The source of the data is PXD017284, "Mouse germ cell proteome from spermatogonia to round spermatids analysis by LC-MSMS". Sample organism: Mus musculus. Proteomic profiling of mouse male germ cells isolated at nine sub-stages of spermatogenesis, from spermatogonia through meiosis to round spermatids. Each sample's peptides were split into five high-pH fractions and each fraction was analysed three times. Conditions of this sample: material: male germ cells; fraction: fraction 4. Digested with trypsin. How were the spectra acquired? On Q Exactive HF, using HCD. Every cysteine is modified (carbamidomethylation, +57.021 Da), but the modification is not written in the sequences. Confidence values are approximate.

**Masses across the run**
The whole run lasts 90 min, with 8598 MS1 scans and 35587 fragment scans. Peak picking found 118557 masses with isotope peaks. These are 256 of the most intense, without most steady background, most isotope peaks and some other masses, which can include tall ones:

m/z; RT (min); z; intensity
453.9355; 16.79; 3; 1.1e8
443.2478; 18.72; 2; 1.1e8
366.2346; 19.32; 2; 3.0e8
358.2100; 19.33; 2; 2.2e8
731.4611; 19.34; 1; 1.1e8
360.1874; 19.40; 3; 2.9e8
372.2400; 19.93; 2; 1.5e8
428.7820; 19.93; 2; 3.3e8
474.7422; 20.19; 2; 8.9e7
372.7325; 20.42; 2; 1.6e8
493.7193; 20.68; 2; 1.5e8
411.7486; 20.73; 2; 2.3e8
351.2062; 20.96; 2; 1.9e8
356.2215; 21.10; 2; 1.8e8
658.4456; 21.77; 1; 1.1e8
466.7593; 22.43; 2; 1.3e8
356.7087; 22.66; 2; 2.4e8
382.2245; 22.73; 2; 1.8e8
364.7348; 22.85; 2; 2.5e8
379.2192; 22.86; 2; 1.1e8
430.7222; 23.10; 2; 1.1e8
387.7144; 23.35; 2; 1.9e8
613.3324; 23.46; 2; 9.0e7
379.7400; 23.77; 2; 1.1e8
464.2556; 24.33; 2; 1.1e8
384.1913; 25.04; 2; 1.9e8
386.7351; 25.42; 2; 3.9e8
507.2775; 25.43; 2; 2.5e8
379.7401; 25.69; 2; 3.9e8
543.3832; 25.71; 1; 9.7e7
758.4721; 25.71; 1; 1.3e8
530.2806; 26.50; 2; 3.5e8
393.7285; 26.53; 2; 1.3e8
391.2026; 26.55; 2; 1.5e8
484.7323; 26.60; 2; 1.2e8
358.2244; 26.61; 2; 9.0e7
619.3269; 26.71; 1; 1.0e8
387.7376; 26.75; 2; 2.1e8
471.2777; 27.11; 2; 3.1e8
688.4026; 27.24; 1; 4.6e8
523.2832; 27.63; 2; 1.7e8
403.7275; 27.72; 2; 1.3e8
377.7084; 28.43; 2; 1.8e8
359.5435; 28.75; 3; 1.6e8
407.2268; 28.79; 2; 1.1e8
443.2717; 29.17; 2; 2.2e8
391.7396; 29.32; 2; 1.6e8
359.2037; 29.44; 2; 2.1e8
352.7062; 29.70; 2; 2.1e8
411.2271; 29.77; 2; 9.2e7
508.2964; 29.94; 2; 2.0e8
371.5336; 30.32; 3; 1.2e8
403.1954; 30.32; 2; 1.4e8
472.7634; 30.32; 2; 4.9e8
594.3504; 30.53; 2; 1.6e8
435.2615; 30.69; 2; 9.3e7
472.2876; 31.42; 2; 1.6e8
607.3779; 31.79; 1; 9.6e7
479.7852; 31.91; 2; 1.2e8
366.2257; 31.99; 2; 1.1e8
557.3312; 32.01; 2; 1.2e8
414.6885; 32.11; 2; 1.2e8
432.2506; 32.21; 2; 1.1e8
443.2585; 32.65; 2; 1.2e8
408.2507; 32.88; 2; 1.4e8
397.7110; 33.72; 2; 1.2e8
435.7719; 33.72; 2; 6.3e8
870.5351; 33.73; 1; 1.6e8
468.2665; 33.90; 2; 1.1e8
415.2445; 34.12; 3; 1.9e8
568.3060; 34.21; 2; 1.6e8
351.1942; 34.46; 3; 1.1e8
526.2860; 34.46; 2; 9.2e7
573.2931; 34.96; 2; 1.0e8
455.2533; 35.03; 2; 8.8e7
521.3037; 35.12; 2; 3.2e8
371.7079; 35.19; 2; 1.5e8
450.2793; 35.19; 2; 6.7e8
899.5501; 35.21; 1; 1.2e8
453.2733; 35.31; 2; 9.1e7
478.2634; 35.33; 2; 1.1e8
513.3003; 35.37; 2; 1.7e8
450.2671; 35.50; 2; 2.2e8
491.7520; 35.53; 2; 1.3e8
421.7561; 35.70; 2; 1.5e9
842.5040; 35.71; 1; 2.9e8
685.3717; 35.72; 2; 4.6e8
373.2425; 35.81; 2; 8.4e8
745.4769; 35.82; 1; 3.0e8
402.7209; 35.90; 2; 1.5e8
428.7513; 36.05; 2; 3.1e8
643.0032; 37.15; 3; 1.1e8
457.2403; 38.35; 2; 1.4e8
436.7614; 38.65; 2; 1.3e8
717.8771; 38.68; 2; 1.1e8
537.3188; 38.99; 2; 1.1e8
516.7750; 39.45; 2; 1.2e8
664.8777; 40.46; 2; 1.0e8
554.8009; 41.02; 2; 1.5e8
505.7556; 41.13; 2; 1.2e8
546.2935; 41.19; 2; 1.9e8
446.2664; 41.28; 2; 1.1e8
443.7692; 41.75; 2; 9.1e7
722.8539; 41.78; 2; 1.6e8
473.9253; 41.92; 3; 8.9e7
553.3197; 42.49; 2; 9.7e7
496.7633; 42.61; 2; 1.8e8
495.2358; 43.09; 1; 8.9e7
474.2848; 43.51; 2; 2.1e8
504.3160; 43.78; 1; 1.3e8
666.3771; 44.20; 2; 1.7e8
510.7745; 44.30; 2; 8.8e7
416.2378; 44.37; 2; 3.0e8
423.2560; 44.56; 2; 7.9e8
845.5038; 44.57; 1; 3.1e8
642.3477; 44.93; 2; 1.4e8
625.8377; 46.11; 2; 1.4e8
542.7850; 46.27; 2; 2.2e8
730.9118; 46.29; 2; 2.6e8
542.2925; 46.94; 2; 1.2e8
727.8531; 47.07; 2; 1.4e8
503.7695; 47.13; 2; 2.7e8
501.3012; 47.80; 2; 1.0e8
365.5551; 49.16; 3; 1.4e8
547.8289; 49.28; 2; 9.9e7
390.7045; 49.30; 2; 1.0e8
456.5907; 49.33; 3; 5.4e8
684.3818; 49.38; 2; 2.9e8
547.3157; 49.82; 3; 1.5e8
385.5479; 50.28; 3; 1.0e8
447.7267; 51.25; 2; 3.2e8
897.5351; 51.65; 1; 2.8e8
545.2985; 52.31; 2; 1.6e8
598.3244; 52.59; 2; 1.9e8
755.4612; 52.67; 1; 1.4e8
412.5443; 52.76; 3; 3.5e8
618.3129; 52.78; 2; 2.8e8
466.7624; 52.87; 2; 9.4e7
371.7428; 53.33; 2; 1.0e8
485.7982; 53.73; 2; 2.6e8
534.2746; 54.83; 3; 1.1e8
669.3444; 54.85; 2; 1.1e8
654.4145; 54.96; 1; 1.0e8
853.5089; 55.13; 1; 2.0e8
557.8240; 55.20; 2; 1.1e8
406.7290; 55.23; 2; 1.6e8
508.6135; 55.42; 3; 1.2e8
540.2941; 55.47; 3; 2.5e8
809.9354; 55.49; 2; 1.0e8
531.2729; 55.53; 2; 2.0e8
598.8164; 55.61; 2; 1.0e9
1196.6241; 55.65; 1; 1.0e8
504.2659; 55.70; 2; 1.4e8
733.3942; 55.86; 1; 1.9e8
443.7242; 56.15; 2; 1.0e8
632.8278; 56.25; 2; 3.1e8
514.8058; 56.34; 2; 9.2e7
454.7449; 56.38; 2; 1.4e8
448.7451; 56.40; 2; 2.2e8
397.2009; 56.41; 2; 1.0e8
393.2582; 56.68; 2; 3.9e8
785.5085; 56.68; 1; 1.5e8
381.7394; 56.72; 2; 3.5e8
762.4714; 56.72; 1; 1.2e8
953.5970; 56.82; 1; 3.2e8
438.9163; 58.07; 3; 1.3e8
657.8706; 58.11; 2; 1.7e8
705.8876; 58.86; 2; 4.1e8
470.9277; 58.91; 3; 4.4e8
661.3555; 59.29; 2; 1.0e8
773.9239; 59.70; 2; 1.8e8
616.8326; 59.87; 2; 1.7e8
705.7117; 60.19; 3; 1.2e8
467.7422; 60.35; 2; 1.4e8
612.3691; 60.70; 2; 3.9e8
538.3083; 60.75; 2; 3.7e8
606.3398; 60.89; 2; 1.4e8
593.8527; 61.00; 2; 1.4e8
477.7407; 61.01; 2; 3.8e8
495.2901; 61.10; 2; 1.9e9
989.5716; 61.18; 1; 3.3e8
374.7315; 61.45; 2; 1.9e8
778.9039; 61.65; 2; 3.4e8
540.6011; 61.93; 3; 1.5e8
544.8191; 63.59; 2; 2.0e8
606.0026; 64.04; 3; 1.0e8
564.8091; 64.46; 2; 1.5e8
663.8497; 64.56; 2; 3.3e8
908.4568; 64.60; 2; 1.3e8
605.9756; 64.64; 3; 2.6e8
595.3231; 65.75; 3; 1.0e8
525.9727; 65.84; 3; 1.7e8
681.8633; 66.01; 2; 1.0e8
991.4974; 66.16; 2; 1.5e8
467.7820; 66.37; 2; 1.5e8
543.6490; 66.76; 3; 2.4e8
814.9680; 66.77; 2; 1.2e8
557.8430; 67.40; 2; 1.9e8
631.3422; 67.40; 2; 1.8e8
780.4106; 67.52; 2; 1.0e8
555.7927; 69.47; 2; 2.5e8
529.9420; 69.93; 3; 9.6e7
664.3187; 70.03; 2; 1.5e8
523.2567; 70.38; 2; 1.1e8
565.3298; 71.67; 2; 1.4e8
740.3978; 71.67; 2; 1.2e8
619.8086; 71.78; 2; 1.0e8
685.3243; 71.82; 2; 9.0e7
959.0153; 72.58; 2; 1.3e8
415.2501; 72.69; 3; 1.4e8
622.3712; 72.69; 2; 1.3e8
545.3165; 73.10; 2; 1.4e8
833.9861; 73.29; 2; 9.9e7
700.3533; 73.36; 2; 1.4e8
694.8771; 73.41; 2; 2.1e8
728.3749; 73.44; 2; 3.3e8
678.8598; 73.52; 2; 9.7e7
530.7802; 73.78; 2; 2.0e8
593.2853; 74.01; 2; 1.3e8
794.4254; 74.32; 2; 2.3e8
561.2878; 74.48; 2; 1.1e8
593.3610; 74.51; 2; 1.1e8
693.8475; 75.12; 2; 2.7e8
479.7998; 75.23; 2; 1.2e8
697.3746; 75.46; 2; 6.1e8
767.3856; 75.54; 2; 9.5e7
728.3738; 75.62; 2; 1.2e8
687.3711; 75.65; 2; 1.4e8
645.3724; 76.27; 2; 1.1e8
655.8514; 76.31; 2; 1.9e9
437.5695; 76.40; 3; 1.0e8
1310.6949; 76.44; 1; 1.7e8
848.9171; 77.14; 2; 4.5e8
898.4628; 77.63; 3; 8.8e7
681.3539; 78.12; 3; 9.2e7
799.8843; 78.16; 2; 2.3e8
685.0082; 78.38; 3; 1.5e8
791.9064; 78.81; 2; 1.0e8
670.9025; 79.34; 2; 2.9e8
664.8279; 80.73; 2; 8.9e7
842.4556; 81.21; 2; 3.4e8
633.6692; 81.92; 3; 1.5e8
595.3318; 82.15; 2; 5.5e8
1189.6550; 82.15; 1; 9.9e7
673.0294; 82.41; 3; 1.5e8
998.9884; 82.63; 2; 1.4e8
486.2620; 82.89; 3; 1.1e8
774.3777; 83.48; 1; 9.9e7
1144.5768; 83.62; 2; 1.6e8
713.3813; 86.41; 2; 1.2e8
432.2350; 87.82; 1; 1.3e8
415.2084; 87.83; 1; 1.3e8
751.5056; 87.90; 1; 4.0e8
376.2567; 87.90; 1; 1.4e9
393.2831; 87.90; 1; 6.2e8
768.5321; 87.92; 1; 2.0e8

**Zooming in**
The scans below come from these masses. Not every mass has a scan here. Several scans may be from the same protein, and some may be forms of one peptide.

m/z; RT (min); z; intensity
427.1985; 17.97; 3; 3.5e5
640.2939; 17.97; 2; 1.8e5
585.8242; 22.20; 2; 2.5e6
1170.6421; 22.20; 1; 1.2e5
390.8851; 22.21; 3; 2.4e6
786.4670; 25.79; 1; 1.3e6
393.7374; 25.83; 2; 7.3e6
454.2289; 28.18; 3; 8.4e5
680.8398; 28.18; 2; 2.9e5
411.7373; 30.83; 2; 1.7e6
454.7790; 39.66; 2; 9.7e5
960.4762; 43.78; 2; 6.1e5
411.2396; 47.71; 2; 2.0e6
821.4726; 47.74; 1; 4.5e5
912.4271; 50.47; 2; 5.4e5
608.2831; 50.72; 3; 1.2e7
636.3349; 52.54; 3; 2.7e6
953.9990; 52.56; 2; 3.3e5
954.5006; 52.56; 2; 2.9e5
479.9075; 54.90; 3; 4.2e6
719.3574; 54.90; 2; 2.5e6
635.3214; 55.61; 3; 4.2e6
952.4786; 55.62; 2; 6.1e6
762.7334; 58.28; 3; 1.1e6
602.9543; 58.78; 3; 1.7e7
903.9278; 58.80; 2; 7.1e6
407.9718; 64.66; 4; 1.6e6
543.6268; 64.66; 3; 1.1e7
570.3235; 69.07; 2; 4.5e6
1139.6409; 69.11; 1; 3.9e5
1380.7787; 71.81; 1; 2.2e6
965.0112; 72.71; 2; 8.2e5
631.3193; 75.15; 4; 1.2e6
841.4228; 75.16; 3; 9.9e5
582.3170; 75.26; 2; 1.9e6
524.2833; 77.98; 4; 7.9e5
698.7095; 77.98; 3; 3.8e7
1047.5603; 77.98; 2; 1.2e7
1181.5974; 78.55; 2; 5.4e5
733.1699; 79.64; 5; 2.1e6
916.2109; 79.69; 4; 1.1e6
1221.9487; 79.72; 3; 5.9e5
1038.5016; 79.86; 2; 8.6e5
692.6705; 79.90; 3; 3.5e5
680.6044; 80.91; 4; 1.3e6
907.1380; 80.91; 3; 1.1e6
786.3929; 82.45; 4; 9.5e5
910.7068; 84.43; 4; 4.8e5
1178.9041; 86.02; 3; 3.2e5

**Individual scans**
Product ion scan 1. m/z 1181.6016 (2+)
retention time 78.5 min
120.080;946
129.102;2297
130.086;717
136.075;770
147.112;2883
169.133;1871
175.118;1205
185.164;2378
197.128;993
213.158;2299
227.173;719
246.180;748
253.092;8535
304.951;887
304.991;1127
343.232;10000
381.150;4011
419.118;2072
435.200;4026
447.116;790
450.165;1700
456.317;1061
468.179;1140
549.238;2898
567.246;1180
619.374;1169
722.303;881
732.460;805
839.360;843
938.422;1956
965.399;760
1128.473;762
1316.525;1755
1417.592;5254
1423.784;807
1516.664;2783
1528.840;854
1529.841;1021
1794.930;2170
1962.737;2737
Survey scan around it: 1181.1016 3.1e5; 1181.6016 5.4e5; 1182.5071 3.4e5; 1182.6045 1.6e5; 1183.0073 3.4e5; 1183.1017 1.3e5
Suggested sequence: DHQSVTGNVTAFDGSILYLPVK via the M+1 peak (high, 99%)
From: Piwi-like protein 2 (Piwil2, Q8CDG1)
Ions assigned:
mz,ion
147.11,y(1)
246.18,y(2)
343.23,y(3)
456.32,y(4)
619.37,y(5)
732.46,y(6)
1423.78,y(13)
1794.93,y(17)
253.09,b(2)
381.15,b(3)
468.18,b(4)
567.25,b(5)
839.36,b(8)
938.42,b(9)
1516.66,b(15)
129.10,y(1)-H2O
130.09,y(1)-NH3
450.17,b(4)-H2O
549.24,b(5)-H2O
169.13,internal-PV-CO
197.13,internal-PV
227.17,internal-IL
120.08,Imm-F
136.08,Imm-Y

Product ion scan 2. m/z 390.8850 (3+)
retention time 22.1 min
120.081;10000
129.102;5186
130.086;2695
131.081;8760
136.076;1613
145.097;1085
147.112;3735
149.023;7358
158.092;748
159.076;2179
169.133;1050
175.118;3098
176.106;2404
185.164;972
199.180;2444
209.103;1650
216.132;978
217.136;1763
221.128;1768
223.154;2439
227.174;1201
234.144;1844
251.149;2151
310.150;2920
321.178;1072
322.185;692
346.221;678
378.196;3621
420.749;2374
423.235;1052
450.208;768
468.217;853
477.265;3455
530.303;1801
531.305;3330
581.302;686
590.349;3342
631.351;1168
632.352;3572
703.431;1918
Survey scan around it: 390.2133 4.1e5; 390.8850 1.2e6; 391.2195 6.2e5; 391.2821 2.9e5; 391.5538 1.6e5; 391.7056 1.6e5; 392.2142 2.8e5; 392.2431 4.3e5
Suggested sequence: SATAHIIVGSSK (high, 99%)
From: Phosphatidylinositol-3-phosphate phosphatase MTMR7 (Mtmr7, Q9Z2C9)
Ions assigned:
mz,ion
147.11,y(1)
234.14,y(2)
321.18,y(3)
378.20,y(4)
477.27,y(5)
590.35,y(6)
703.43,y(7)
420.75,y(8)(2+)
159.08,b(2)
468.22,b(5)
581.30,b(6)
129.10,y(1)-H2O
130.09,y(1)-NH3
216.13,y(2)-H2O
450.21,b(5)-H2O
131.08,a(2)
310.15,internal-TAH
322.19,internal-AHI
423.24,internal-TAHI

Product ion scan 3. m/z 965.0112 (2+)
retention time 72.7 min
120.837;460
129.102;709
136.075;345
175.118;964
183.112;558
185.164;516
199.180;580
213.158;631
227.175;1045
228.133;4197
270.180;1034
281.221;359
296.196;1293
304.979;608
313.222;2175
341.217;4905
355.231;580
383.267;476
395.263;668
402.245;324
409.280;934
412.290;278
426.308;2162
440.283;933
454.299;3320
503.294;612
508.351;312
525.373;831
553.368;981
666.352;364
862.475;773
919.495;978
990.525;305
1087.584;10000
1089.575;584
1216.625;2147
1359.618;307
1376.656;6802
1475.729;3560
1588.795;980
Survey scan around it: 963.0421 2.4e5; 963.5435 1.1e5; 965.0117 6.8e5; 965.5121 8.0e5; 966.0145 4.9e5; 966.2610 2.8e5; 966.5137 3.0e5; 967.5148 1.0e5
Suggested sequence: AGVLLVCEPAGPVYTGGLR (high, 99%)
From: Octanoyl-[acyl-carrier-protein]:protein N-octanoyltransferase LIPT2, mitochondrial (Lipt2, Q9D009)
Ions assigned:
mz,ion
175.12,y(1)
402.25,y(4)
503.29,y(5)
666.35,y(6)
862.48,y(8)
919.50,y(9)
990.53,y(10)
1087.58,y(11)
1216.63,y(12)
1376.66,y(13)
1475.73,y(14)
1588.80,y(15)
228.13,b(3)
341.22,b(4)
454.30,b(5)
553.37,b(6)
1359.62,y(13)-NH3
313.22,a(4)
426.31,a(5)
525.37,a(6)
185.16,internal-VL-CO
199.18,internal-LL-CO
213.16,internal-VL
227.18,internal-LL
270.18,internal-GVL
136.08,Imm-Y

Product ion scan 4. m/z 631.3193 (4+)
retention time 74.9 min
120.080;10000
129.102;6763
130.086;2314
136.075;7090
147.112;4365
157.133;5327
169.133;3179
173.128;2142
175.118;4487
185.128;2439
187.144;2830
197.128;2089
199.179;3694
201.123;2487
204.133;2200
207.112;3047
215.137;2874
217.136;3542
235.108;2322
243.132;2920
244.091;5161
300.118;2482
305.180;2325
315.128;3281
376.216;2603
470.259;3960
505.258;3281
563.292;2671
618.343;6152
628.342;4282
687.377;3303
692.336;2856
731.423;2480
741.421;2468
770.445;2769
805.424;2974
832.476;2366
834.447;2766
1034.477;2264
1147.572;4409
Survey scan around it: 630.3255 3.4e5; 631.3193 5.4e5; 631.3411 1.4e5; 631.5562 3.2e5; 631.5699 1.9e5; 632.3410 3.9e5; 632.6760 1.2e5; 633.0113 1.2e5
Suggested sequence: SFTPHQQAHIPN(deam)SIMTILEATGK (fairly high, 90%)
From: Symplekin (Sympk, Q80X82)
Ions assigned:
mz,ion
147.11,y(1)
204.13,y(2)
305.18,y(3)
376.22,y(4)
505.26,y(5)
618.34,y(6)
731.42,y(7)
832.48,y(8)
235.11,b(2)
1034.48,b(9)
1147.57,b(10)
129.10,y(1)-H2O
130.09,y(1)-NH3
207.11,a(2)
300.12,internal-PN(deam)S
120.08,Imm-F

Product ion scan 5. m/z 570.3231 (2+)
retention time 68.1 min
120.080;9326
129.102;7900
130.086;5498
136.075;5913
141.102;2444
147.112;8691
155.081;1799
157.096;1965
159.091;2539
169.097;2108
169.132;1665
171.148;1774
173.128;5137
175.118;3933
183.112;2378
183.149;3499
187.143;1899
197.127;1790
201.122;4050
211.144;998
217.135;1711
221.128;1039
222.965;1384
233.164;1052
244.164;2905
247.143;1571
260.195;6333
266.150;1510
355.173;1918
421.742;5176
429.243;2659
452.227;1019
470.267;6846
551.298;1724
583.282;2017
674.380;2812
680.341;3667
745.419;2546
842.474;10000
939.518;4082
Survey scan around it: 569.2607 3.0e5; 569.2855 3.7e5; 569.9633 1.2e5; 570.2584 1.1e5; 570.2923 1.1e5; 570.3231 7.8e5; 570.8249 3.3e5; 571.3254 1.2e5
Suggested sequence: ISPPAWVELK (high, 99%)
From: Piwi-like protein 2 (Piwil2, Q8CDG1)
Ions assigned:
mz,ion
147.11,y(1)
260.20,y(2)
674.38,y(5)
745.42,y(6)
842.47,y(7)
421.74,y(7)(2+)
939.52,y(8)
470.27,y(8)(2+)
201.12,b(2)
129.10,y(1)-H2O
130.09,y(1)-NH3
183.11,b(2)-H2O
173.13,a(2)
141.10,internal-PA-CO
169.10,internal-PA
266.15,internal-PPA
355.17,internal-PAW
452.23,internal-PPAW
551.30,internal-PPAWV
583.28,internal-PAWVE
680.34,internal-PPAWVE
159.09,Imm-W

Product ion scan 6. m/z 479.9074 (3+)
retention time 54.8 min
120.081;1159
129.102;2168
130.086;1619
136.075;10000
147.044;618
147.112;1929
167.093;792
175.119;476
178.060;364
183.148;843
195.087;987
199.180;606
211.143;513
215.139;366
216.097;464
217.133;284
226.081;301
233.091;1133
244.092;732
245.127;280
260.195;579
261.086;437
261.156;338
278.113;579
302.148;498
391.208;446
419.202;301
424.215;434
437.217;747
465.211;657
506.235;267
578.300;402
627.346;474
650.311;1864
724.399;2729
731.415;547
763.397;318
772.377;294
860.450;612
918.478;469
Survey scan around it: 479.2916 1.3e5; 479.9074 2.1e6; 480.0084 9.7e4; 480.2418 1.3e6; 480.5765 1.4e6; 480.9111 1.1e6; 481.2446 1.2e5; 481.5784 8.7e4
Suggested sequence: YNELGHPFGYLK (high, 99%)
From: Integrator complex subunit 6 (Ints6, Q6PCM2)
Ions assigned:
mz,ion
147.11,y(1)
260.20,y(2)
627.35,y(5)
724.40,y(6)
918.48,y(8)
278.11,b(2)
129.10,y(1)-H2O
130.09,y(1)-NH3
261.09,b(2)-NH3
167.09,internal-GH-CO
195.09,internal-GH
216.10,internal-NE-CO
217.13,internal-PF-CO
226.08,internal-NE-H2O
244.09,internal-NE
245.13,internal-PF
302.15,internal-PFG
465.21,internal-PFGY
120.08,Imm-F
136.08,Imm-Y

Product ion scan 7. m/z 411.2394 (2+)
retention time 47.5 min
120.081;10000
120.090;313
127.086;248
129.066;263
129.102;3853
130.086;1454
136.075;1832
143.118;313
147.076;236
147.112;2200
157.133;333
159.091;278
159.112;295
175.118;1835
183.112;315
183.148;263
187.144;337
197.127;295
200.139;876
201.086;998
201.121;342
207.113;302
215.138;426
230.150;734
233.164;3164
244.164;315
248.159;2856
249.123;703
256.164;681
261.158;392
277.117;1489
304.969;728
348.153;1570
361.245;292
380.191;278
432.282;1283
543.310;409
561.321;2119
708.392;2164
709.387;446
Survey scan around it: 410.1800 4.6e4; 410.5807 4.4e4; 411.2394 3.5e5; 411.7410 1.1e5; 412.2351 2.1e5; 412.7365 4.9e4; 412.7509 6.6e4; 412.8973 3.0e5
Suggested sequence: LFEALTK (high, 99%)
From: tRNA pseudouridine(38/39) synthase (Pus3, Q9JI38)
Ions assigned:
mz,ion
147.11,y(1)
248.16,y(2)
361.25,y(3)
432.28,y(4)
561.32,y(5)
708.39,y(6)
261.16,b(2)
129.10,y(1)-H2O
130.09,y(1)-NH3
230.15,y(2)-H2O
543.31,y(5)-H2O
233.16,a(2)
187.14,internal-LT-CO
197.13,internal-LT-H2O
201.09,internal-EA
215.14,internal-LT
249.12,internal-FE-CO
277.12,internal-FE
348.15,internal-FEA
120.08,Imm-F

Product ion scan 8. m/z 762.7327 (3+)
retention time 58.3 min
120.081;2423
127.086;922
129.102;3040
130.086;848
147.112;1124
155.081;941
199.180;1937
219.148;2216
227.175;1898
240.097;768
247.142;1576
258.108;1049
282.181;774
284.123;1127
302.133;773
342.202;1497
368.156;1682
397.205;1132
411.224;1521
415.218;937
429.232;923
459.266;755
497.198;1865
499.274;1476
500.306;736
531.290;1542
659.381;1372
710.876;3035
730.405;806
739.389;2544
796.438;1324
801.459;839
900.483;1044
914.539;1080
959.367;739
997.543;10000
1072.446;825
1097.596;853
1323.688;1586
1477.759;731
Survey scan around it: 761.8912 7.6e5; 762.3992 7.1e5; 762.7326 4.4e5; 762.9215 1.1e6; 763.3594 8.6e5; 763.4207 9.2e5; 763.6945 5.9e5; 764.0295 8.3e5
Suggested sequence: VFTSSSVVGPPETSLHTVVQGR via the M+2 peak (fairly high, 90%)
From: F-box only protein 42 (Fbxo42, Q6PDJ6)
Ions assigned:
mz,ion
459.27,y(4)
659.38,y(6)
796.44,y(7)
1097.60,y(10)
1323.69,y(12)
710.88,y(13)(2+)
1477.76,y(14)
739.39,y(14)(2+)
247.14,b(2)
219.15,a(2)
120.08,Imm-F

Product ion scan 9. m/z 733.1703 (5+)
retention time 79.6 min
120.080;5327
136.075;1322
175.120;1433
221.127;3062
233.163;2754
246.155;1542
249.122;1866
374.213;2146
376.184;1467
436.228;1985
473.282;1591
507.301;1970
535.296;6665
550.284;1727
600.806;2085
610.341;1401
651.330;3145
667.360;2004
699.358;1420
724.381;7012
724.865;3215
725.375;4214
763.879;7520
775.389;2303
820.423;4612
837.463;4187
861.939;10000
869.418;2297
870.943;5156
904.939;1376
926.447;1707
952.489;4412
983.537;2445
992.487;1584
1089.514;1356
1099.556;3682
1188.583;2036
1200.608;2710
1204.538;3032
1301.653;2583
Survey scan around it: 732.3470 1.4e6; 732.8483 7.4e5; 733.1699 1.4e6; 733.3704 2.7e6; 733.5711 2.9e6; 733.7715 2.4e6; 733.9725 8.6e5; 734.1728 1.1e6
Suggested sequence: LGQHVPTLHPTSEELTIAGMTFTTFDLGGHVQAR (high, 99%)
From: Small COPII coat GTPase SAR1B (Sar1b, Q9CQC9)
Ions assigned:
mz,ion
175.12,y(1)
246.16,y(2)
374.21,y(3)
473.28,y(4)
610.34,y(5)
667.36,y(6)
724.38,y(7)
837.46,y(8)
952.49,y(9)
1099.56,y(10)
550.28,y(10)(2+)
1200.61,y(11)
600.81,y(11)(2+)
1301.65,y(12)
651.33,y(12)(2+)
724.87,y(13)(2+)
775.39,y(14)(2+)
869.42,y(16)(2+)
904.94,y(17)(2+)
436.23,b(4)
535.30,b(5)
983.54,b(9)
699.36,b(13)(2+)
763.88,b(14)(2+)
820.42,b(15)(2+)
870.94,b(16)(2+)
1188.58,y(22)-H2O(2+)
861.94,b(16)-H2O(2+)
507.30,a(5)
221.13,internal-TF-CO
249.12,internal-TF
376.18,internal-FDL
120.08,Imm-F

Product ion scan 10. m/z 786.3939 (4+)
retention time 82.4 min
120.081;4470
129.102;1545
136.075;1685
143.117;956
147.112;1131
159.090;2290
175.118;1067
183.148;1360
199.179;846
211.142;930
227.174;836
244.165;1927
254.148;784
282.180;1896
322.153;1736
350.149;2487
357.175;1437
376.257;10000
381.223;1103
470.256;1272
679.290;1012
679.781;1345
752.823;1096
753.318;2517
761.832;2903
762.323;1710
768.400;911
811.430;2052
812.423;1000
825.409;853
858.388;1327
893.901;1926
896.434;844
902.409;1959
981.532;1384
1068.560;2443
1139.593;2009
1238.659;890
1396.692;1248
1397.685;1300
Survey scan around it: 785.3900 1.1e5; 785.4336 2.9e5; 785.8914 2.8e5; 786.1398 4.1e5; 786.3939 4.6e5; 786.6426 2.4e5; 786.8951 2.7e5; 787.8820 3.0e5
Suggested sequence: QGEEEVASHHEAAFPIAVVASGIWMLHPK via the M+2 peak (fairly high, 90%)
From: mRNA export factor GLE1 (Gle1, Q8R322)
Ions assigned:
mz,ion
147.11,y(1)
244.17,y(2)
381.22,y(3)
811.43,y(6)
981.53,y(8)
1068.56,y(9)
1139.59,y(10)
1238.66,y(11)
470.26,y(13)(3+)
761.83,b(14)(2+)
902.41,b(17)(2+)
129.10,y(1)-H2O
679.29,b(13)-H2O(2+)
679.78,b(13)-NH3(2+)
752.82,b(14)-H2O(2+)
753.32,b(14)-NH3(2+)
858.39,b(16)-NH3(2+)
893.90,b(17)-NH3(2+)
183.15,internal-PI-CO
211.14,internal-PI
282.18,internal-PIA
120.08,Imm-F
159.09,Imm-W

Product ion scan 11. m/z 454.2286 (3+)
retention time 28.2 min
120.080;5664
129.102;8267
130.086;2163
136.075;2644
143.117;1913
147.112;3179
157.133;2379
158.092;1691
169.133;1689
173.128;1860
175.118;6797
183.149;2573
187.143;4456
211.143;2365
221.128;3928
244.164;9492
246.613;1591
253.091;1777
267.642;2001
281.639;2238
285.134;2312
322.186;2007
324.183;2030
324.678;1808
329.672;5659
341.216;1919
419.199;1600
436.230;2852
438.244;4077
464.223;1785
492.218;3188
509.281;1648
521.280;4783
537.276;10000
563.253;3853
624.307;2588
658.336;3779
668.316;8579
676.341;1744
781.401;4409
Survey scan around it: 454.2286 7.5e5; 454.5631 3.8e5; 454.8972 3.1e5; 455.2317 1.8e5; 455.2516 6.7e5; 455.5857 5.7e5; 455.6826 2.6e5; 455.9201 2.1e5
Suggested sequence: QKDHALMTNFR (high, 99%)
From: Synaptonemal complex central element protein 2 (Syce2, Q505B8)
Ions assigned:
mz,ion
175.12,y(1)
322.19,y(2)
436.23,y(3)
537.28,y(4)
668.32,y(5)
781.40,y(6)
158.09,y(1)-NH3
419.20,y(3)-NH3
120.08,b(2)-H2O(2+)
492.22,b(4)-NH3
246.61,b(4)-NH3(2+)
563.25,b(5)-NH3
281.64,b(5)-H2O(2+)
676.34,b(6)-NH3
253.09,internal-DH

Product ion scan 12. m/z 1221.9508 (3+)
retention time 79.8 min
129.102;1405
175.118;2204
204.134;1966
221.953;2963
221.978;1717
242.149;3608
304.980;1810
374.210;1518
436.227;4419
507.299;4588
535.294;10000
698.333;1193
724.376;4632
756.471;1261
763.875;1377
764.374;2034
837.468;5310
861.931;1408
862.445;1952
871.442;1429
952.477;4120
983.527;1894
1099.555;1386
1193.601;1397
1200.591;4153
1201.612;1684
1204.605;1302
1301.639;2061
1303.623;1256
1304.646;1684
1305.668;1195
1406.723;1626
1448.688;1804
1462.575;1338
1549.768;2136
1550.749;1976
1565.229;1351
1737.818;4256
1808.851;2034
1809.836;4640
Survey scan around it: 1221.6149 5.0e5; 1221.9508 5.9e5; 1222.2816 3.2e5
Suggested sequence: LGQHVPTLHPTSEELTIAGMTFTTFDLGGHVQAR via the M+2 peak (fairly high, 90%)
From: Small COPII coat GTPase SAR1B (Sar1b, Q9CQC9)
Ions assigned:
mz,ion
175.12,y(1)
374.21,y(3)
724.38,y(7)
837.47,y(8)
952.48,y(9)
1099.56,y(10)
1200.59,y(11)
1301.64,y(12)
1448.69,y(13)
1549.77,y(14)
1737.82,y(16)
1808.85,y(17)
436.23,b(4)
535.29,b(5)
983.53,b(9)
763.88,b(14)(2+)
861.93,b(16)-H2O(2+)
862.45,b(16)-NH3(2+)
507.30,a(5)
242.15,internal-IAG
764.37,b(14)(2+) isotope

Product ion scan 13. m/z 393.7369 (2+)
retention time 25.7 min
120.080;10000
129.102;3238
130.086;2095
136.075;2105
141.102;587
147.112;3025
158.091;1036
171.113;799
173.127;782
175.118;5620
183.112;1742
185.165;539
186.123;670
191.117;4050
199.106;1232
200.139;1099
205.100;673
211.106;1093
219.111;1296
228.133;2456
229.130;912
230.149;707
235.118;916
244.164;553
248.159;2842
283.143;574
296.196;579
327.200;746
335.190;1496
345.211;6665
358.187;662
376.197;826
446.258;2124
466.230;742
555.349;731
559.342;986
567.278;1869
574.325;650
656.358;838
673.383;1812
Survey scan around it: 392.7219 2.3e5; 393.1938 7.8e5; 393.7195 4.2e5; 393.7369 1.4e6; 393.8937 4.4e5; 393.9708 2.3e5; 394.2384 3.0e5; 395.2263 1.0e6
Suggested sequence: LNITPTK (high, 99%)
From: Transcription elongation factor SPT6 (Supt6h, Q62383)
Ions assigned:
mz,ion
147.11,y(1)
248.16,y(2)
345.21,y(3)
446.26,y(4)
559.34,y(5)
673.38,y(6)
228.13,b(2)
129.10,y(1)-H2O
130.09,y(1)-NH3
230.15,y(2)-H2O
327.20,y(3)-H2O
656.36,y(6)-NH3
211.11,b(2)-NH3
200.14,a(2)

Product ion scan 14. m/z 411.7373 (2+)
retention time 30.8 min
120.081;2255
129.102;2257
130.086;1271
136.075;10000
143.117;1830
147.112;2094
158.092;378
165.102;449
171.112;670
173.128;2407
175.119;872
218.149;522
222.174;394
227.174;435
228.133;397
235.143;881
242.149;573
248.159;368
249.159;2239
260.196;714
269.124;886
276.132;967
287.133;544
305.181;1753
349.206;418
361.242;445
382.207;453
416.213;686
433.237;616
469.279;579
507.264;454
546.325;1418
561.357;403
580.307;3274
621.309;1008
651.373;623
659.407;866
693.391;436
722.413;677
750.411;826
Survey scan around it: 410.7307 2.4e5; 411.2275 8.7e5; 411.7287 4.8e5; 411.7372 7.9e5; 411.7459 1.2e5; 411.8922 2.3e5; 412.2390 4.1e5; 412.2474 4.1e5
Suggested sequence: YLNATLK (high, 99%)
From: Activating signal cointegrator 1 complex subunit 3 (Ascc3, E9PZJ8)
Ions assigned:
mz,ion
147.11,y(1)
260.20,y(2)
361.24,y(3)
546.33,y(5)
659.41,y(6)
129.10,y(1)-H2O
130.09,y(1)-NH3
249.16,a(2)
269.12,internal-NAT-H2O
287.13,internal-NAT
136.08,Imm-Y

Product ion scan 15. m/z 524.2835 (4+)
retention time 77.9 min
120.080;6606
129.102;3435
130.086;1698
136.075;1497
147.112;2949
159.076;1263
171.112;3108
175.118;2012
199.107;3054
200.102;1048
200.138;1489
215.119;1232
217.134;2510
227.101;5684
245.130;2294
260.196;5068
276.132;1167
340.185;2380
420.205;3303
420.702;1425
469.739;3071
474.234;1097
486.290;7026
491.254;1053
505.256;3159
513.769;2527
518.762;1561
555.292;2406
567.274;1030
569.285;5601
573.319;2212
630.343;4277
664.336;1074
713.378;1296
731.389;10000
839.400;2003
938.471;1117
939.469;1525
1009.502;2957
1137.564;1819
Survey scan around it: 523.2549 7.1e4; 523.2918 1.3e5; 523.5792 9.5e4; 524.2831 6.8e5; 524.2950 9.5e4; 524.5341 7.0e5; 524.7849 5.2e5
Suggested sequence: TPFQVEHVAQLLTGSPELK (high, 99%)
From: m7GpppX diphosphatase (Dcps, Q9DAR7)
Ions assigned:
mz,ion
147.11,y(1)
260.20,y(2)
486.29,y(4)
573.32,y(5)
630.34,y(6)
731.39,y(7)
199.11,b(2)
474.23,b(4)
839.40,b(7)
420.21,b(7)(2+)
938.47,b(8)
469.74,b(8)(2+)
1009.50,b(9)
505.26,b(9)(2+)
1137.56,b(10)
569.29,b(10)(2+)
129.10,y(1)-H2O
130.09,y(1)-NH3
713.38,y(7)-H2O
555.29,b(5)-H2O
171.11,a(2)
159.08,internal-TG
200.10,internal-AQ
227.10,internal-PE
276.13,internal-FQ
340.19,internal-PEL
120.08,Imm-F

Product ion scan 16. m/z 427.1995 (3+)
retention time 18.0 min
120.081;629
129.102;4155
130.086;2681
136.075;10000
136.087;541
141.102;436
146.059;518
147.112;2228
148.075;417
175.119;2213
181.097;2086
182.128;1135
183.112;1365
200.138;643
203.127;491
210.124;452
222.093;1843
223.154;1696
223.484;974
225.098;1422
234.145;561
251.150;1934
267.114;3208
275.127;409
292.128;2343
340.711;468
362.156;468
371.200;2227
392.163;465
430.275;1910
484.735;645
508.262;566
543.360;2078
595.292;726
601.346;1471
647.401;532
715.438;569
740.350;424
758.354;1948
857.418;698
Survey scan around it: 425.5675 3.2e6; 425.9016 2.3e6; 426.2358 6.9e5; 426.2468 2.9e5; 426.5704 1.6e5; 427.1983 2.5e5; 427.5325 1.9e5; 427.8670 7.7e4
Suggested sequence: MYQVYSHHSK (high, 99%)
From: Synaptonemal complex central element protein 2 (Syce2, Q505B8)
Ions assigned:
mz,ion
147.11,y(1)
234.15,y(2)
371.20,y(3)
508.26,y(4)
595.29,y(5)
758.35,y(6)
857.42,y(7)
129.10,y(1)-H2O
130.09,y(1)-NH3
740.35,y(6)-H2O
484.74,y(8)-NH3(2+)
267.11,a(2)
225.10,internal-SH
292.13,internal-YQ
362.16,internal-SHH
136.08,Imm-Y

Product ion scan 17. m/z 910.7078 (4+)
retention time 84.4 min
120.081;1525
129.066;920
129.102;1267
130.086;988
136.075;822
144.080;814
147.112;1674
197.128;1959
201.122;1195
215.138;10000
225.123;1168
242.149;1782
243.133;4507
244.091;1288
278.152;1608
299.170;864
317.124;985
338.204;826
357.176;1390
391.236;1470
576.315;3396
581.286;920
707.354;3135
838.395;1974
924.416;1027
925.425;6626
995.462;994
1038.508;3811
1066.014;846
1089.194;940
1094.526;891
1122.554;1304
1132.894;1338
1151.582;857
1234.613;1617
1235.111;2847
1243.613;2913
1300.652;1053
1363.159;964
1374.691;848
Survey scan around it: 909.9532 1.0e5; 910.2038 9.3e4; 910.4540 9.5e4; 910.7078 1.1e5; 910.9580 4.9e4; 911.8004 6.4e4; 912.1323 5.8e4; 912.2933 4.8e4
Suggested sequence: WLAQVLNMEPLSDVTATLLFDFLEVCGNALMK via the M+1 peak (low, 55%)
From: mRNA export factor GLE1 (Gle1, Q8R322), if the peptide is right
Ions assigned:
mz,ion
147.11,y(1)
278.15,y(2)
391.24,y(3)
576.32,y(5)
129.10,y(1)-H2O
130.09,y(1)-NH3
120.08,Imm-F

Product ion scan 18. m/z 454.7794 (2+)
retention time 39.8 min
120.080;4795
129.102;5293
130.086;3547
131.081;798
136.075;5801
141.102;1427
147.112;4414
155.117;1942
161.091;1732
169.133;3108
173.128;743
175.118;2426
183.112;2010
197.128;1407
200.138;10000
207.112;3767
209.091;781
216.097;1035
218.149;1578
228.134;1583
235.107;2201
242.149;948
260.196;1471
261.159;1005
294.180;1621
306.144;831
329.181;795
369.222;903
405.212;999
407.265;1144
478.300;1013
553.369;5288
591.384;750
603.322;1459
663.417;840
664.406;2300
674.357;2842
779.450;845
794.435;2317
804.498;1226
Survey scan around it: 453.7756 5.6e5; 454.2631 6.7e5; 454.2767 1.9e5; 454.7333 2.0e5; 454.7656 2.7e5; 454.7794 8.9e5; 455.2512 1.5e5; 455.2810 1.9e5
Suggested sequence: NIQPPVIK (medium, 80%)
From: tRNA pseudouridine(38/39) synthase (Pus3, Q9JI38), if the peptide is right
Ions assigned:
mz,ion
147.11,y(1)
260.20,y(2)
553.37,y(5)
228.13,b(2)
129.10,y(1)-H2O
130.09,y(1)-NH3
664.41,y(6)-NH3
200.14,a(2)
294.18,internal-PPV
407.27,internal-PPVI

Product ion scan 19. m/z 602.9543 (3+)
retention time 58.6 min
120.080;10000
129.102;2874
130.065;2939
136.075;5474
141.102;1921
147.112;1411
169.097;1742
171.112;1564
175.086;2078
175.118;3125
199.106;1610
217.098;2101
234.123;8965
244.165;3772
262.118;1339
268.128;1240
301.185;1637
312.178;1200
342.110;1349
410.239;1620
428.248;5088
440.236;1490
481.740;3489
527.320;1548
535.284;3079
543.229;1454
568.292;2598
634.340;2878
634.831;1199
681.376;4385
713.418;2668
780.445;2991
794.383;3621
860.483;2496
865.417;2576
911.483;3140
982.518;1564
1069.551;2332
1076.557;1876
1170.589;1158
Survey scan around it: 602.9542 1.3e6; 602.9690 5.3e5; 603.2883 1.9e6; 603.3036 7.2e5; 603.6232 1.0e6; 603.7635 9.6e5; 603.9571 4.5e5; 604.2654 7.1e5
Suggested sequence: NFYDPTSAMVLQQHR (high, 99%)
From: Piwi-like protein 2 (Piwil2, Q8CDG1)
Ions assigned:
mz,ion
175.12,y(1)
312.18,y(2)
440.24,y(3)
568.29,y(4)
681.38,y(5)
780.45,y(6)
911.48,y(7)
982.52,y(8)
1069.55,y(9)
535.28,y(9)(2+)
1170.59,y(10)
262.12,b(2)
234.12,a(2)
171.11,internal-PT-CO
199.11,internal-PT
120.08,Imm-F
136.08,Imm-Y

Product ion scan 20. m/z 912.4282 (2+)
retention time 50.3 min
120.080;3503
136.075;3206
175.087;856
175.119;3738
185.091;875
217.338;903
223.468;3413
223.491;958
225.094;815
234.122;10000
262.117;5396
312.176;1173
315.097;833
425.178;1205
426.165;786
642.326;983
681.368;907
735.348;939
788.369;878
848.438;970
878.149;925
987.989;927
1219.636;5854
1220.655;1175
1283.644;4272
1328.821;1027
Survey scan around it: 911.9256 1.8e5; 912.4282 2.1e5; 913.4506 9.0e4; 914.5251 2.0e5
Suggested sequence: NFYDPTSAM(ox)VLQQHR via the M+1 peak (fairly high, 85%)
From: Piwi-like protein 2 (Piwil2, Q8CDG1)
Ions assigned:
mz,ion
175.12,y(1)
312.18,y(2)
681.37,y(5)
1283.64,y(11)
642.33,y(11)(2+)
262.12,b(2)
425.18,b(3)
234.12,a(2)
426.17,internal-FYD
120.08,Imm-F
136.08,Imm-Y

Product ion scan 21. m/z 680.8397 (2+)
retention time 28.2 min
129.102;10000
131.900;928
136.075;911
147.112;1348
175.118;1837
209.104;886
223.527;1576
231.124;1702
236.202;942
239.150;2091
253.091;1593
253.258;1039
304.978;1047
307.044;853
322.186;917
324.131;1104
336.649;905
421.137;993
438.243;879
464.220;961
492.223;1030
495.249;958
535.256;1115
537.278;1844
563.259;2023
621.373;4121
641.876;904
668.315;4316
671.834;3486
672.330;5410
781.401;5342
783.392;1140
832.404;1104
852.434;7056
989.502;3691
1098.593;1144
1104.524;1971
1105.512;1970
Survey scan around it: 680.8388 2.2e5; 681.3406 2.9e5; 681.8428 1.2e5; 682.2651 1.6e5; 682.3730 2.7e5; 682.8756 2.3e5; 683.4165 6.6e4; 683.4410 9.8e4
Same neutral mass as scan 11, at another charge and at about the same time. Shared peaks include that scan's y(1), y(2), y(4), y(5) and y(6).
Suggested sequence: QKDHALMTNFR (high, 99%)
From: Synaptonemal complex central element protein 2 (Syce2, Q505B8)
Ions assigned:
mz,ion
175.12,y(1)
322.19,y(2)
537.28,y(4)
668.32,y(5)
781.40,y(6)
852.43,y(7)
989.50,y(8)
495.25,y(8)(2+)
1104.52,y(9)
239.15,b(2)-H2O
492.22,b(4)-NH3
563.26,b(5)-NH3
671.83,p-H2O(2+)
672.33,p-NH3(2+)
209.10,internal-HA
253.09,internal-DH
324.13,internal-DHA

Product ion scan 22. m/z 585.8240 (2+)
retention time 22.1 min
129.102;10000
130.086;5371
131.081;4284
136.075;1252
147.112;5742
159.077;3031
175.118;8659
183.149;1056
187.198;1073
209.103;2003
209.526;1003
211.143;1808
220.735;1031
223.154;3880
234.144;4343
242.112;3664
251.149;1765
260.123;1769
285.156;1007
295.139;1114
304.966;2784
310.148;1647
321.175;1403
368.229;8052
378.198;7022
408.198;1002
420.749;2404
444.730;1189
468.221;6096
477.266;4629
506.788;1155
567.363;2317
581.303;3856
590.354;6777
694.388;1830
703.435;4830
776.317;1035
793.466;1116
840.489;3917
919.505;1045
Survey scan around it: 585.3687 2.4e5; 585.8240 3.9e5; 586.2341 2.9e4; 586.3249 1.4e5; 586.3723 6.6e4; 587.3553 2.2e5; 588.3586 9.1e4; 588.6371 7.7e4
Same neutral mass as scan 2, in a different charge state and at about the same time. The peaks in common include that scan's y(1), y(2), y(3), y(4), y(5), y(6), y(7) and y(8)(2+).
Suggested sequence: SATAHIIVGSSK (high, 99%)
From: Phosphatidylinositol-3-phosphate phosphatase MTMR7 (Mtmr7, Q9Z2C9)
Ions assigned:
mz,ion
147.11,y(1)
234.14,y(2)
321.18,y(3)
378.20,y(4)
477.27,y(5)
590.35,y(6)
703.44,y(7)
840.49,y(8)
420.75,y(8)(2+)
506.79,y(10)(2+)
159.08,b(2)
260.12,b(3)
468.22,b(5)
581.30,b(6)
694.39,b(7)
793.47,b(8)
129.10,y(1)-H2O
130.09,y(1)-NH3
242.11,b(3)-H2O
919.51,b(10)-H2O
131.08,a(2)
209.10,internal-AH
223.15,internal-HI-CO
251.15,internal-HI
310.15,internal-TAH

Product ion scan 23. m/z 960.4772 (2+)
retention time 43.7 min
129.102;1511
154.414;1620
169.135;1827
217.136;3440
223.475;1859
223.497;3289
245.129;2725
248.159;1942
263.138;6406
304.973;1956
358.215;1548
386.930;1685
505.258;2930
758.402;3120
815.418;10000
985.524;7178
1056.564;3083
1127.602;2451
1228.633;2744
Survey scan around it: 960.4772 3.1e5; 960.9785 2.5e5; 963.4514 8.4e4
Suggested sequence: LMATQM(ox)TAAGLGPGVEQTK (fairly high, 95%)
From: Symplekin (Sympk, Q80X82)
Ions assigned:
mz,ion
248.16,y(2)
505.26,y(4)
758.40,y(7)
815.42,y(8)
985.52,y(10)
1056.56,y(11)
1127.60,y(12)
1228.63,y(13)
245.13,b(2)
129.10,y(1)-H2O
217.14,a(2)

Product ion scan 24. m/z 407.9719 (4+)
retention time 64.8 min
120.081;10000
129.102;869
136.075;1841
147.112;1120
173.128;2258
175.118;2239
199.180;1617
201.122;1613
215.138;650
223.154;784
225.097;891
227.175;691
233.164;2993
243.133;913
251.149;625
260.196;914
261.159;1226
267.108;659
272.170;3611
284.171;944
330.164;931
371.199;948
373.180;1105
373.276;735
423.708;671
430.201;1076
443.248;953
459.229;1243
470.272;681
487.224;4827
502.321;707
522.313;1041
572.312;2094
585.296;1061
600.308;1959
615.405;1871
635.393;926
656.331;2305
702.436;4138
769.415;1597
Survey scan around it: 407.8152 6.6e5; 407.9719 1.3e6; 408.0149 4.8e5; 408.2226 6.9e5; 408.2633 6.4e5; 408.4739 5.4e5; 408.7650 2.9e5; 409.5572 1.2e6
Suggested sequence: RTDGGLFLLADVSHK (high, 99%)
From: Piwi-like protein 2 (Piwil2, Q8CDG1)
Ions assigned:
mz,ion
147.11,y(1)
284.17,y(2)
371.20,y(3)
470.27,y(4)
585.30,y(5)
656.33,y(6)
769.42,y(7)
373.18,b(3)
430.20,b(4)
487.22,b(5)
600.31,b(6)
129.10,y(1)-H2O
459.23,a(5)
572.31,a(6)
199.18,internal-LL-CO
225.10,internal-SH
227.18,internal-LL
233.16,internal-LF-CO
261.16,internal-LF
120.08,Imm-F

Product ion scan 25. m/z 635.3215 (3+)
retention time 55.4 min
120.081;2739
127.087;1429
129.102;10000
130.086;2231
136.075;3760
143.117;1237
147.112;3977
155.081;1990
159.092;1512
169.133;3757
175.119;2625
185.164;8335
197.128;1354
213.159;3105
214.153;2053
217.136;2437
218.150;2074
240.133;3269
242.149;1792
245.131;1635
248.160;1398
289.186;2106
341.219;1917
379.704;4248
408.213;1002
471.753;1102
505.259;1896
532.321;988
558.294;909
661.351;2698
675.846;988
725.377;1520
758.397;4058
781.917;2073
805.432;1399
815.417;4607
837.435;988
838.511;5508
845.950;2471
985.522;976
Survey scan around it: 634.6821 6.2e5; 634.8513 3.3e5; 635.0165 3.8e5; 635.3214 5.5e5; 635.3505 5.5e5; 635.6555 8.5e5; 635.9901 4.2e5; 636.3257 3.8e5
Compared with scan 23, the neutral mass is about 16.00 Da lighter. The peaks in common include scan 23's b(2), y(2), y(4), y(7), y(8) and y(10).
Suggested sequence: LMATQMTAAGLGPGVEQTK (fairly high, 90%)
From: Symplekin (Sympk, Q80X82)
Ions assigned:
mz,ion
147.11,y(1)
248.16,y(2)
505.26,y(4)
661.35,y(6)
758.40,y(7)
379.70,y(7)(2+)
815.42,y(8)
408.21,y(8)(2+)
985.52,y(10)
245.13,b(2)
129.10,y(1)-H2O
130.09,y(1)-NH3
217.14,a(2)
242.15,internal-AGL

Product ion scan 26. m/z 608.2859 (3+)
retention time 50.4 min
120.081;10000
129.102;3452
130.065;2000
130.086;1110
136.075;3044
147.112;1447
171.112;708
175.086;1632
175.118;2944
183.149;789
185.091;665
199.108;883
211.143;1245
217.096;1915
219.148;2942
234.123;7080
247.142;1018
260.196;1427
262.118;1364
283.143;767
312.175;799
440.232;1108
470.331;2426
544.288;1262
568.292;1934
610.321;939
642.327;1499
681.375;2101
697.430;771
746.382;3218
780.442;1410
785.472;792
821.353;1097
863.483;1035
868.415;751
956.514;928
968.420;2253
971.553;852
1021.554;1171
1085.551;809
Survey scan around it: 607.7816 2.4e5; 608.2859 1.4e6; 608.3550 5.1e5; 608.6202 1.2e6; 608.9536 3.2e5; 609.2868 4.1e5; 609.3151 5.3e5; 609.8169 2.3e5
Relative to scan 19, this peptide measures about 15.99 Da heavier. Shared peaks include scan 19's b(2), y(1), y(2), y(3), y(4), y(5) and y(6). Shifted by that mass: that scan's y(9) to 1085.55.
Suggested sequence: NFYDPTSAM(ox)VLQQHR (high, 99%)
From: Piwi-like protein 2 (Piwil2, Q8CDG1)
Ions assigned:
mz,ion
175.12,y(1)
312.18,y(2)
440.23,y(3)
568.29,y(4)
681.38,y(5)
780.44,y(6)
1085.55,y(9)
642.33,y(11)(2+)
262.12,b(2)
863.48,y(7)-CH4SO
1021.55,y(9)-CH4SO
234.12,a(2)
171.11,internal-PT-CO
199.11,internal-PT
120.08,Imm-F
136.08,Imm-Y

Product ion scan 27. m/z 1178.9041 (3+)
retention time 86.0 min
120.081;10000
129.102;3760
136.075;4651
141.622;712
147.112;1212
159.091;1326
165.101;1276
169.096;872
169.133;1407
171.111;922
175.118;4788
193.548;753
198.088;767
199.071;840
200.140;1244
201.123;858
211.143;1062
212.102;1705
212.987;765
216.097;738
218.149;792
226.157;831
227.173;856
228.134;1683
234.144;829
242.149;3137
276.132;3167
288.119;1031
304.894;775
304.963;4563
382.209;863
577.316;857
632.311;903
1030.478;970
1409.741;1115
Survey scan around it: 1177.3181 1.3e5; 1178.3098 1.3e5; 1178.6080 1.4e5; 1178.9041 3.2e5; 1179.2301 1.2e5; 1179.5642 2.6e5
Suggested sequence: no confident match

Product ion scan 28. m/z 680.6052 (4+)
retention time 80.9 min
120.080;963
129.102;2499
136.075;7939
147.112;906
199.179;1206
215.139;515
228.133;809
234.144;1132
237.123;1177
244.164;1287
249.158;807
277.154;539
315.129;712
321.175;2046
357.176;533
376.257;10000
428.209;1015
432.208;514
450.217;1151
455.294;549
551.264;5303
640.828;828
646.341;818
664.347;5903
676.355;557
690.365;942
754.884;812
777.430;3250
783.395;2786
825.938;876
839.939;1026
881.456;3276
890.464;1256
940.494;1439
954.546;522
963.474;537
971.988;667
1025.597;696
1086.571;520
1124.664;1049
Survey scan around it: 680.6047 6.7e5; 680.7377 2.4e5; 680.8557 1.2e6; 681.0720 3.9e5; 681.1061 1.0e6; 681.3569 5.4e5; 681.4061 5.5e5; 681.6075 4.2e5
Suggested sequence: KLNVSSDTIQHGVEGLTYLLTESSK (high, 99%)
From: COMM domain-containing protein 2 (Commd2, Q8BXC6)
Ions assigned:
mz,ion
147.11,y(1)
234.14,y(2)
321.18,y(3)
450.22,y(4)
551.26,y(5)
664.35,y(6)
777.43,y(7)
940.49,y(8)
881.46,y(16)(2+)
455.29,b(4)
1086.57,b(10)
640.83,b(12)(2+)
690.37,b(13)(2+)
754.88,b(14)(2+)
783.40,b(15)(2+)
839.94,b(16)(2+)
890.46,b(17)(2+)
971.99,b(18)(2+)
129.10,y(1)-H2O
432.21,y(4)-H2O
646.34,y(6)-H2O
963.47,b(18)-NH3(2+)
676.36,p-NH3(4+)
215.14,internal-TI
228.13,internal-LN
249.16,internal-YL-CO
277.15,internal-YL
136.08,Imm-Y

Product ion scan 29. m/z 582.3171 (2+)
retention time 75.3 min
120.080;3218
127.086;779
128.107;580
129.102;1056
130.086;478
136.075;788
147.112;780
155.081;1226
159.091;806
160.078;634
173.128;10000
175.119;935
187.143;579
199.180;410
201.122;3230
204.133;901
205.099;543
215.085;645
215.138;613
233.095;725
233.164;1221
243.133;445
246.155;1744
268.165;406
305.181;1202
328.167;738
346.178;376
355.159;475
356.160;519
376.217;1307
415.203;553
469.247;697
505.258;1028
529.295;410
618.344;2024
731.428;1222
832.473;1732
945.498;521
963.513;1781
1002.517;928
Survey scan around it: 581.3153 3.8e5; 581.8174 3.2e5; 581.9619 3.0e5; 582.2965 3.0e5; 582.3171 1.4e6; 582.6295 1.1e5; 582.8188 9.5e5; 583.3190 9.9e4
Compared with scan 4, the neutral mass is about 1358.63 Da lighter. Recurring here: scan 4's y(1), y(2), y(3), y(4), y(5), y(6), y(7) and y(8).
Suggested sequence: SIMTILEATGK (high, 99%)
From: Symplekin (Sympk, Q80X82)
Ions assigned:
mz,ion
147.11,y(1)
204.13,y(2)
305.18,y(3)
376.22,y(4)
505.26,y(5)
618.34,y(6)
731.43,y(7)
832.47,y(8)
963.51,y(9)
201.12,b(2)
129.10,y(1)-H2O
130.09,y(1)-NH3
945.50,y(9)-H2O
415.20,b(4)-H2O
173.13,a(2)
187.14,internal-TI-CO
205.10,internal-MT-CO
215.09,internal-MT-H2O
215.14,internal-TI
233.10,internal-MT
243.13,internal-LE
328.17,internal-IMT-H2O
346.18,internal-IMT

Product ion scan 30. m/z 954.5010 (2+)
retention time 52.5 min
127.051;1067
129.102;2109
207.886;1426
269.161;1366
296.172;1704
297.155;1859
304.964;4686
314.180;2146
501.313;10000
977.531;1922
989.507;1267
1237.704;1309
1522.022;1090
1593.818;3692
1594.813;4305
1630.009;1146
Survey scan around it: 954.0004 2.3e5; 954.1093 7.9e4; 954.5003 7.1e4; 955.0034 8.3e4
Suggested sequence: KANPGSDFIYVVDTRPK via the M+1 peak (fairly high, 90%)
From: Phosphatidylinositol-3-phosphate phosphatase MTMR7 (Mtmr7, Q9Z2C9)
Ions assigned:
mz,ion
501.31,y(4)
977.53,y(8)
1237.70,y(10)
1593.82,y(14)
314.18,b(3)
129.10,y(1)-H2O
296.17,b(3)-H2O
297.16,b(3)-NH3
1594.81,y(14) isotope

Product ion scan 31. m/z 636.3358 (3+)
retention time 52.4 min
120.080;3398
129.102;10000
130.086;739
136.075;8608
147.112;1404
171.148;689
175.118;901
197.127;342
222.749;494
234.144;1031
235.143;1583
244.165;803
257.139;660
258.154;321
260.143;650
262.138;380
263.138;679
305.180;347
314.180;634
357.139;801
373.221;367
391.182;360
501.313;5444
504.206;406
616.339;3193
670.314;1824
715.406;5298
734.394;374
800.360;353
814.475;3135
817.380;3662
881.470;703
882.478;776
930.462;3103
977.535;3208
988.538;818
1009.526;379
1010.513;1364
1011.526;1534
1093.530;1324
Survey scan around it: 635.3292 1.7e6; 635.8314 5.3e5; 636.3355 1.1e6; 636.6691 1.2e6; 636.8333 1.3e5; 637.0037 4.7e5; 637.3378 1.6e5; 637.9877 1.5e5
Suggested sequence: KANPGSDFIYVVDTRPK (high, 99%)
From: Phosphatidylinositol-3-phosphate phosphatase MTMR7 (Mtmr7, Q9Z2C9)
Ions assigned:
mz,ion
147.11,y(1)
244.17,y(2)
501.31,y(4)
616.34,y(5)
715.41,y(6)
814.48,y(7)
977.54,y(8)
314.18,b(3)
670.31,b(7)
817.38,b(8)
930.46,b(9)
1093.53,b(10)
129.10,y(1)-H2O
130.09,y(1)-NH3
800.36,b(8)-NH3
235.14,internal-YV-CO
258.15,internal-TR
263.14,internal-YV
357.14,internal-PGSD
504.21,internal-PGSDF
120.08,Imm-F
136.08,Imm-Y

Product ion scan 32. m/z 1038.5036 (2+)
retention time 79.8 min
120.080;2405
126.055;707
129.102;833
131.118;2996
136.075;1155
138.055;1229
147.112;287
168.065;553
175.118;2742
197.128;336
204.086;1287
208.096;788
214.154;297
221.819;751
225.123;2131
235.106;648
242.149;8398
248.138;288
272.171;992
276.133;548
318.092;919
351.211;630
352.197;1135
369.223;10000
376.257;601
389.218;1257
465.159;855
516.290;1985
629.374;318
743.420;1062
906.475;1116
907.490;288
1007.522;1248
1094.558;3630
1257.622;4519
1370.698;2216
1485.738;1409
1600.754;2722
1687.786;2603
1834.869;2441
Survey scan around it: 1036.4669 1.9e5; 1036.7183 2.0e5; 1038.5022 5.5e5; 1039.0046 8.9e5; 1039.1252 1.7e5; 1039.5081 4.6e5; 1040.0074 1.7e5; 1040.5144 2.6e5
Suggested sequence: LQFSN(deam)DIYSTYNLFPPR (high, 99%)
From: m7GpppX diphosphatase (Dcps, Q9DAR7)
Ions assigned:
mz,ion
175.12,y(1)
272.17,y(2)
369.22,y(3)
516.29,y(4)
629.37,y(5)
743.42,y(6)
906.48,y(7)
1007.52,y(8)
1094.56,y(9)
1257.62,y(10)
1370.70,y(11)
1485.74,y(12)
1600.75,y(13)
1687.79,y(14)
1834.87,y(15)
242.15,b(2)
389.22,b(3)
351.21,y(3)-H2O
352.20,y(3)-NH3
225.12,b(2)-NH3
214.15,a(2)
235.11,internal-FS
248.14,internal-QF-CO
276.13,internal-QF
318.09,internal-SN(deam)D
465.16,internal-FSN(deam)D
120.08,Imm-F
136.08,Imm-Y

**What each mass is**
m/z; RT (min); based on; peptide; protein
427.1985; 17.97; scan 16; MYQVYSHHSK; Syce2
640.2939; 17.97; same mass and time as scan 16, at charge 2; MYQVYSHHSK; Syce2
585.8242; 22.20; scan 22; SATAHIIVGSSK; Mtmr7
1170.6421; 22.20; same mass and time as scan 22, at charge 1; SATAHIIVGSSK; Mtmr7
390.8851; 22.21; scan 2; SATAHIIVGSSK; Mtmr7
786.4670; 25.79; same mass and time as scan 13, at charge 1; LNITPTK; Supt6h
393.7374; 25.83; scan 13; LNITPTK; Supt6h
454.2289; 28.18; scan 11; QKDHALMTNFR; Syce2
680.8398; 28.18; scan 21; QKDHALMTNFR; Syce2
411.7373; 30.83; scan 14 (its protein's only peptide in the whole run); YLNATLK; Ascc3 (rests on one peptide)
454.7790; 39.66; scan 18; NIQPPVIK (uncertain); Pus3, if the peptide is right
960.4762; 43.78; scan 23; LMATQM(ox)TAAGLGPGVEQTK; Sympk
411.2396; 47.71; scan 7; LFEALTK; Pus3
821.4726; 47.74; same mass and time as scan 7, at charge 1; LFEALTK; Pus3
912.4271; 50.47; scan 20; NFYDPTSAM(ox)VLQQHR via the M+1 peak; Piwil2
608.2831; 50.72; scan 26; NFYDPTSAM(ox)VLQQHR; Piwil2
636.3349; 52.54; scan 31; KANPGSDFIYVVDTRPK; Mtmr7
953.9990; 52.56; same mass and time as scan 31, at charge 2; KANPGSDFIYVVDTRPK; Mtmr7
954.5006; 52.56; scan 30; KANPGSDFIYVVDTRPK via the M+1 peak; Mtmr7
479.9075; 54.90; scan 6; YNELGHPFGYLK; Ints6
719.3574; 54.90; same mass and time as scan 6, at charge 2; YNELGHPFGYLK; Ints6
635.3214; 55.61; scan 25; LMATQMTAAGLGPGVEQTK; Sympk
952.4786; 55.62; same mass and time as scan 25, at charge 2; LMATQMTAAGLGPGVEQTK; Sympk
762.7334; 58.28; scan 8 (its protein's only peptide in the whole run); VFTSSSVVGPPETSLHTVVQGR via the M+2 peak; Fbxo42 (rests on one peptide)
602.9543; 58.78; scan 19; NFYDPTSAMVLQQHR; Piwil2
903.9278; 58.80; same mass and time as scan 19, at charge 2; NFYDPTSAMVLQQHR; Piwil2
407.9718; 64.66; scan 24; RTDGGLFLLADVSHK; Piwil2
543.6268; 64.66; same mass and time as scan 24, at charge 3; RTDGGLFLLADVSHK; Piwil2
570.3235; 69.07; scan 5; ISPPAWVELK; Piwil2
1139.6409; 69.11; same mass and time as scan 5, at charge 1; ISPPAWVELK; Piwil2
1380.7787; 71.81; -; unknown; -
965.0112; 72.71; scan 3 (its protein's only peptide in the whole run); AGVLLVCEPAGPVYTGGLR; Lipt2 (rests on one peptide)
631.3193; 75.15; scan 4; SFTPHQQAHIPN(deam)SIMTILEATGK; Sympk
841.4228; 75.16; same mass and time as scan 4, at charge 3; SFTPHQQAHIPN(deam)SIMTILEATGK; Sympk
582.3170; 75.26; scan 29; SIMTILEATGK; Sympk
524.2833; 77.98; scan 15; TPFQVEHVAQLLTGSPELK; Dcps
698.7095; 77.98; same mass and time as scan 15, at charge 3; TPFQVEHVAQLLTGSPELK; Dcps
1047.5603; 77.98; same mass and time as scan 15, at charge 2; TPFQVEHVAQLLTGSPELK; Dcps
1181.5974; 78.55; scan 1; DHQSVTGNVTAFDGSILYLPVK via the M+1 peak; Piwil2
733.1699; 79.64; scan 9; LGQHVPTLHPTSEELTIAGMTFTTFDLGGHVQAR; Sar1b
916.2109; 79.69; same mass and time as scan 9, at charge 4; LGQHVPTLHPTSEELTIAGMTFTTFDLGGHVQAR; Sar1b
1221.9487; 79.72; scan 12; LGQHVPTLHPTSEELTIAGMTFTTFDLGGHVQAR via the M+2 peak; Sar1b
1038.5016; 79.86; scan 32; LQFSN(deam)DIYSTYNLFPPR; Dcps
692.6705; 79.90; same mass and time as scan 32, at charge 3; LQFSN(deam)DIYSTYNLFPPR; Dcps
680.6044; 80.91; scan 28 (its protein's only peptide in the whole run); KLNVSSDTIQHGVEGLTYLLTESSK; Commd2 (rests on one peptide)
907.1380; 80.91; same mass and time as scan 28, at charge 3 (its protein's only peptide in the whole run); KLNVSSDTIQHGVEGLTYLLTESSK; Commd2 (rests on one peptide)
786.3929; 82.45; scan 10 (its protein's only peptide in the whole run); QGEEEVASHHEAAFPIAVVASGIWMLHPK via the M+2 peak; Gle1 (rests on one peptide)
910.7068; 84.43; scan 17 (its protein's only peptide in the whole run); WLAQVLNMEPLSDVTATLLFDFLEVCGNALMK via the M+1 peak (uncertain); Gle1, if the peptide is right (rests on one peptide)
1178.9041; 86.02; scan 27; unknown; -

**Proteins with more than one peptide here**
- Scans 1, 5, 19, 20, 24 and 26: 4 peptides of Piwi-like protein 2 (Piwil2, Q8CDG1). These scans cover residues 261-282, 340-354, 367-381 and 634-643 of its 971 residues.
- Scans 2, 22, 30 and 31: 2 peptides of Phosphatidylinositol-3-phosphate phosphatase MTMR7 (Mtmr7, Q9Z2C9). These scans cover residues 170-181 and 228-244 of its 660 residues.
- Scans 4, 23, 25 and 29: 3 peptides of Symplekin (Sympk, Q80X82). These scans cover residues 452-470 and 1081-1103 of its 1288 residues.
- Scans 11, 16 and 21: 2 peptides of Synaptonemal complex central element protein 2 (Syce2, Q505B8). These scans cover residues 78-88 and 106-115 of its 171 residues.
- Scans 15 and 32: 2 peptides of m7GpppX diphosphatase (Dcps, Q9DAR7). These scans cover residues 86-121 of its 338 residues.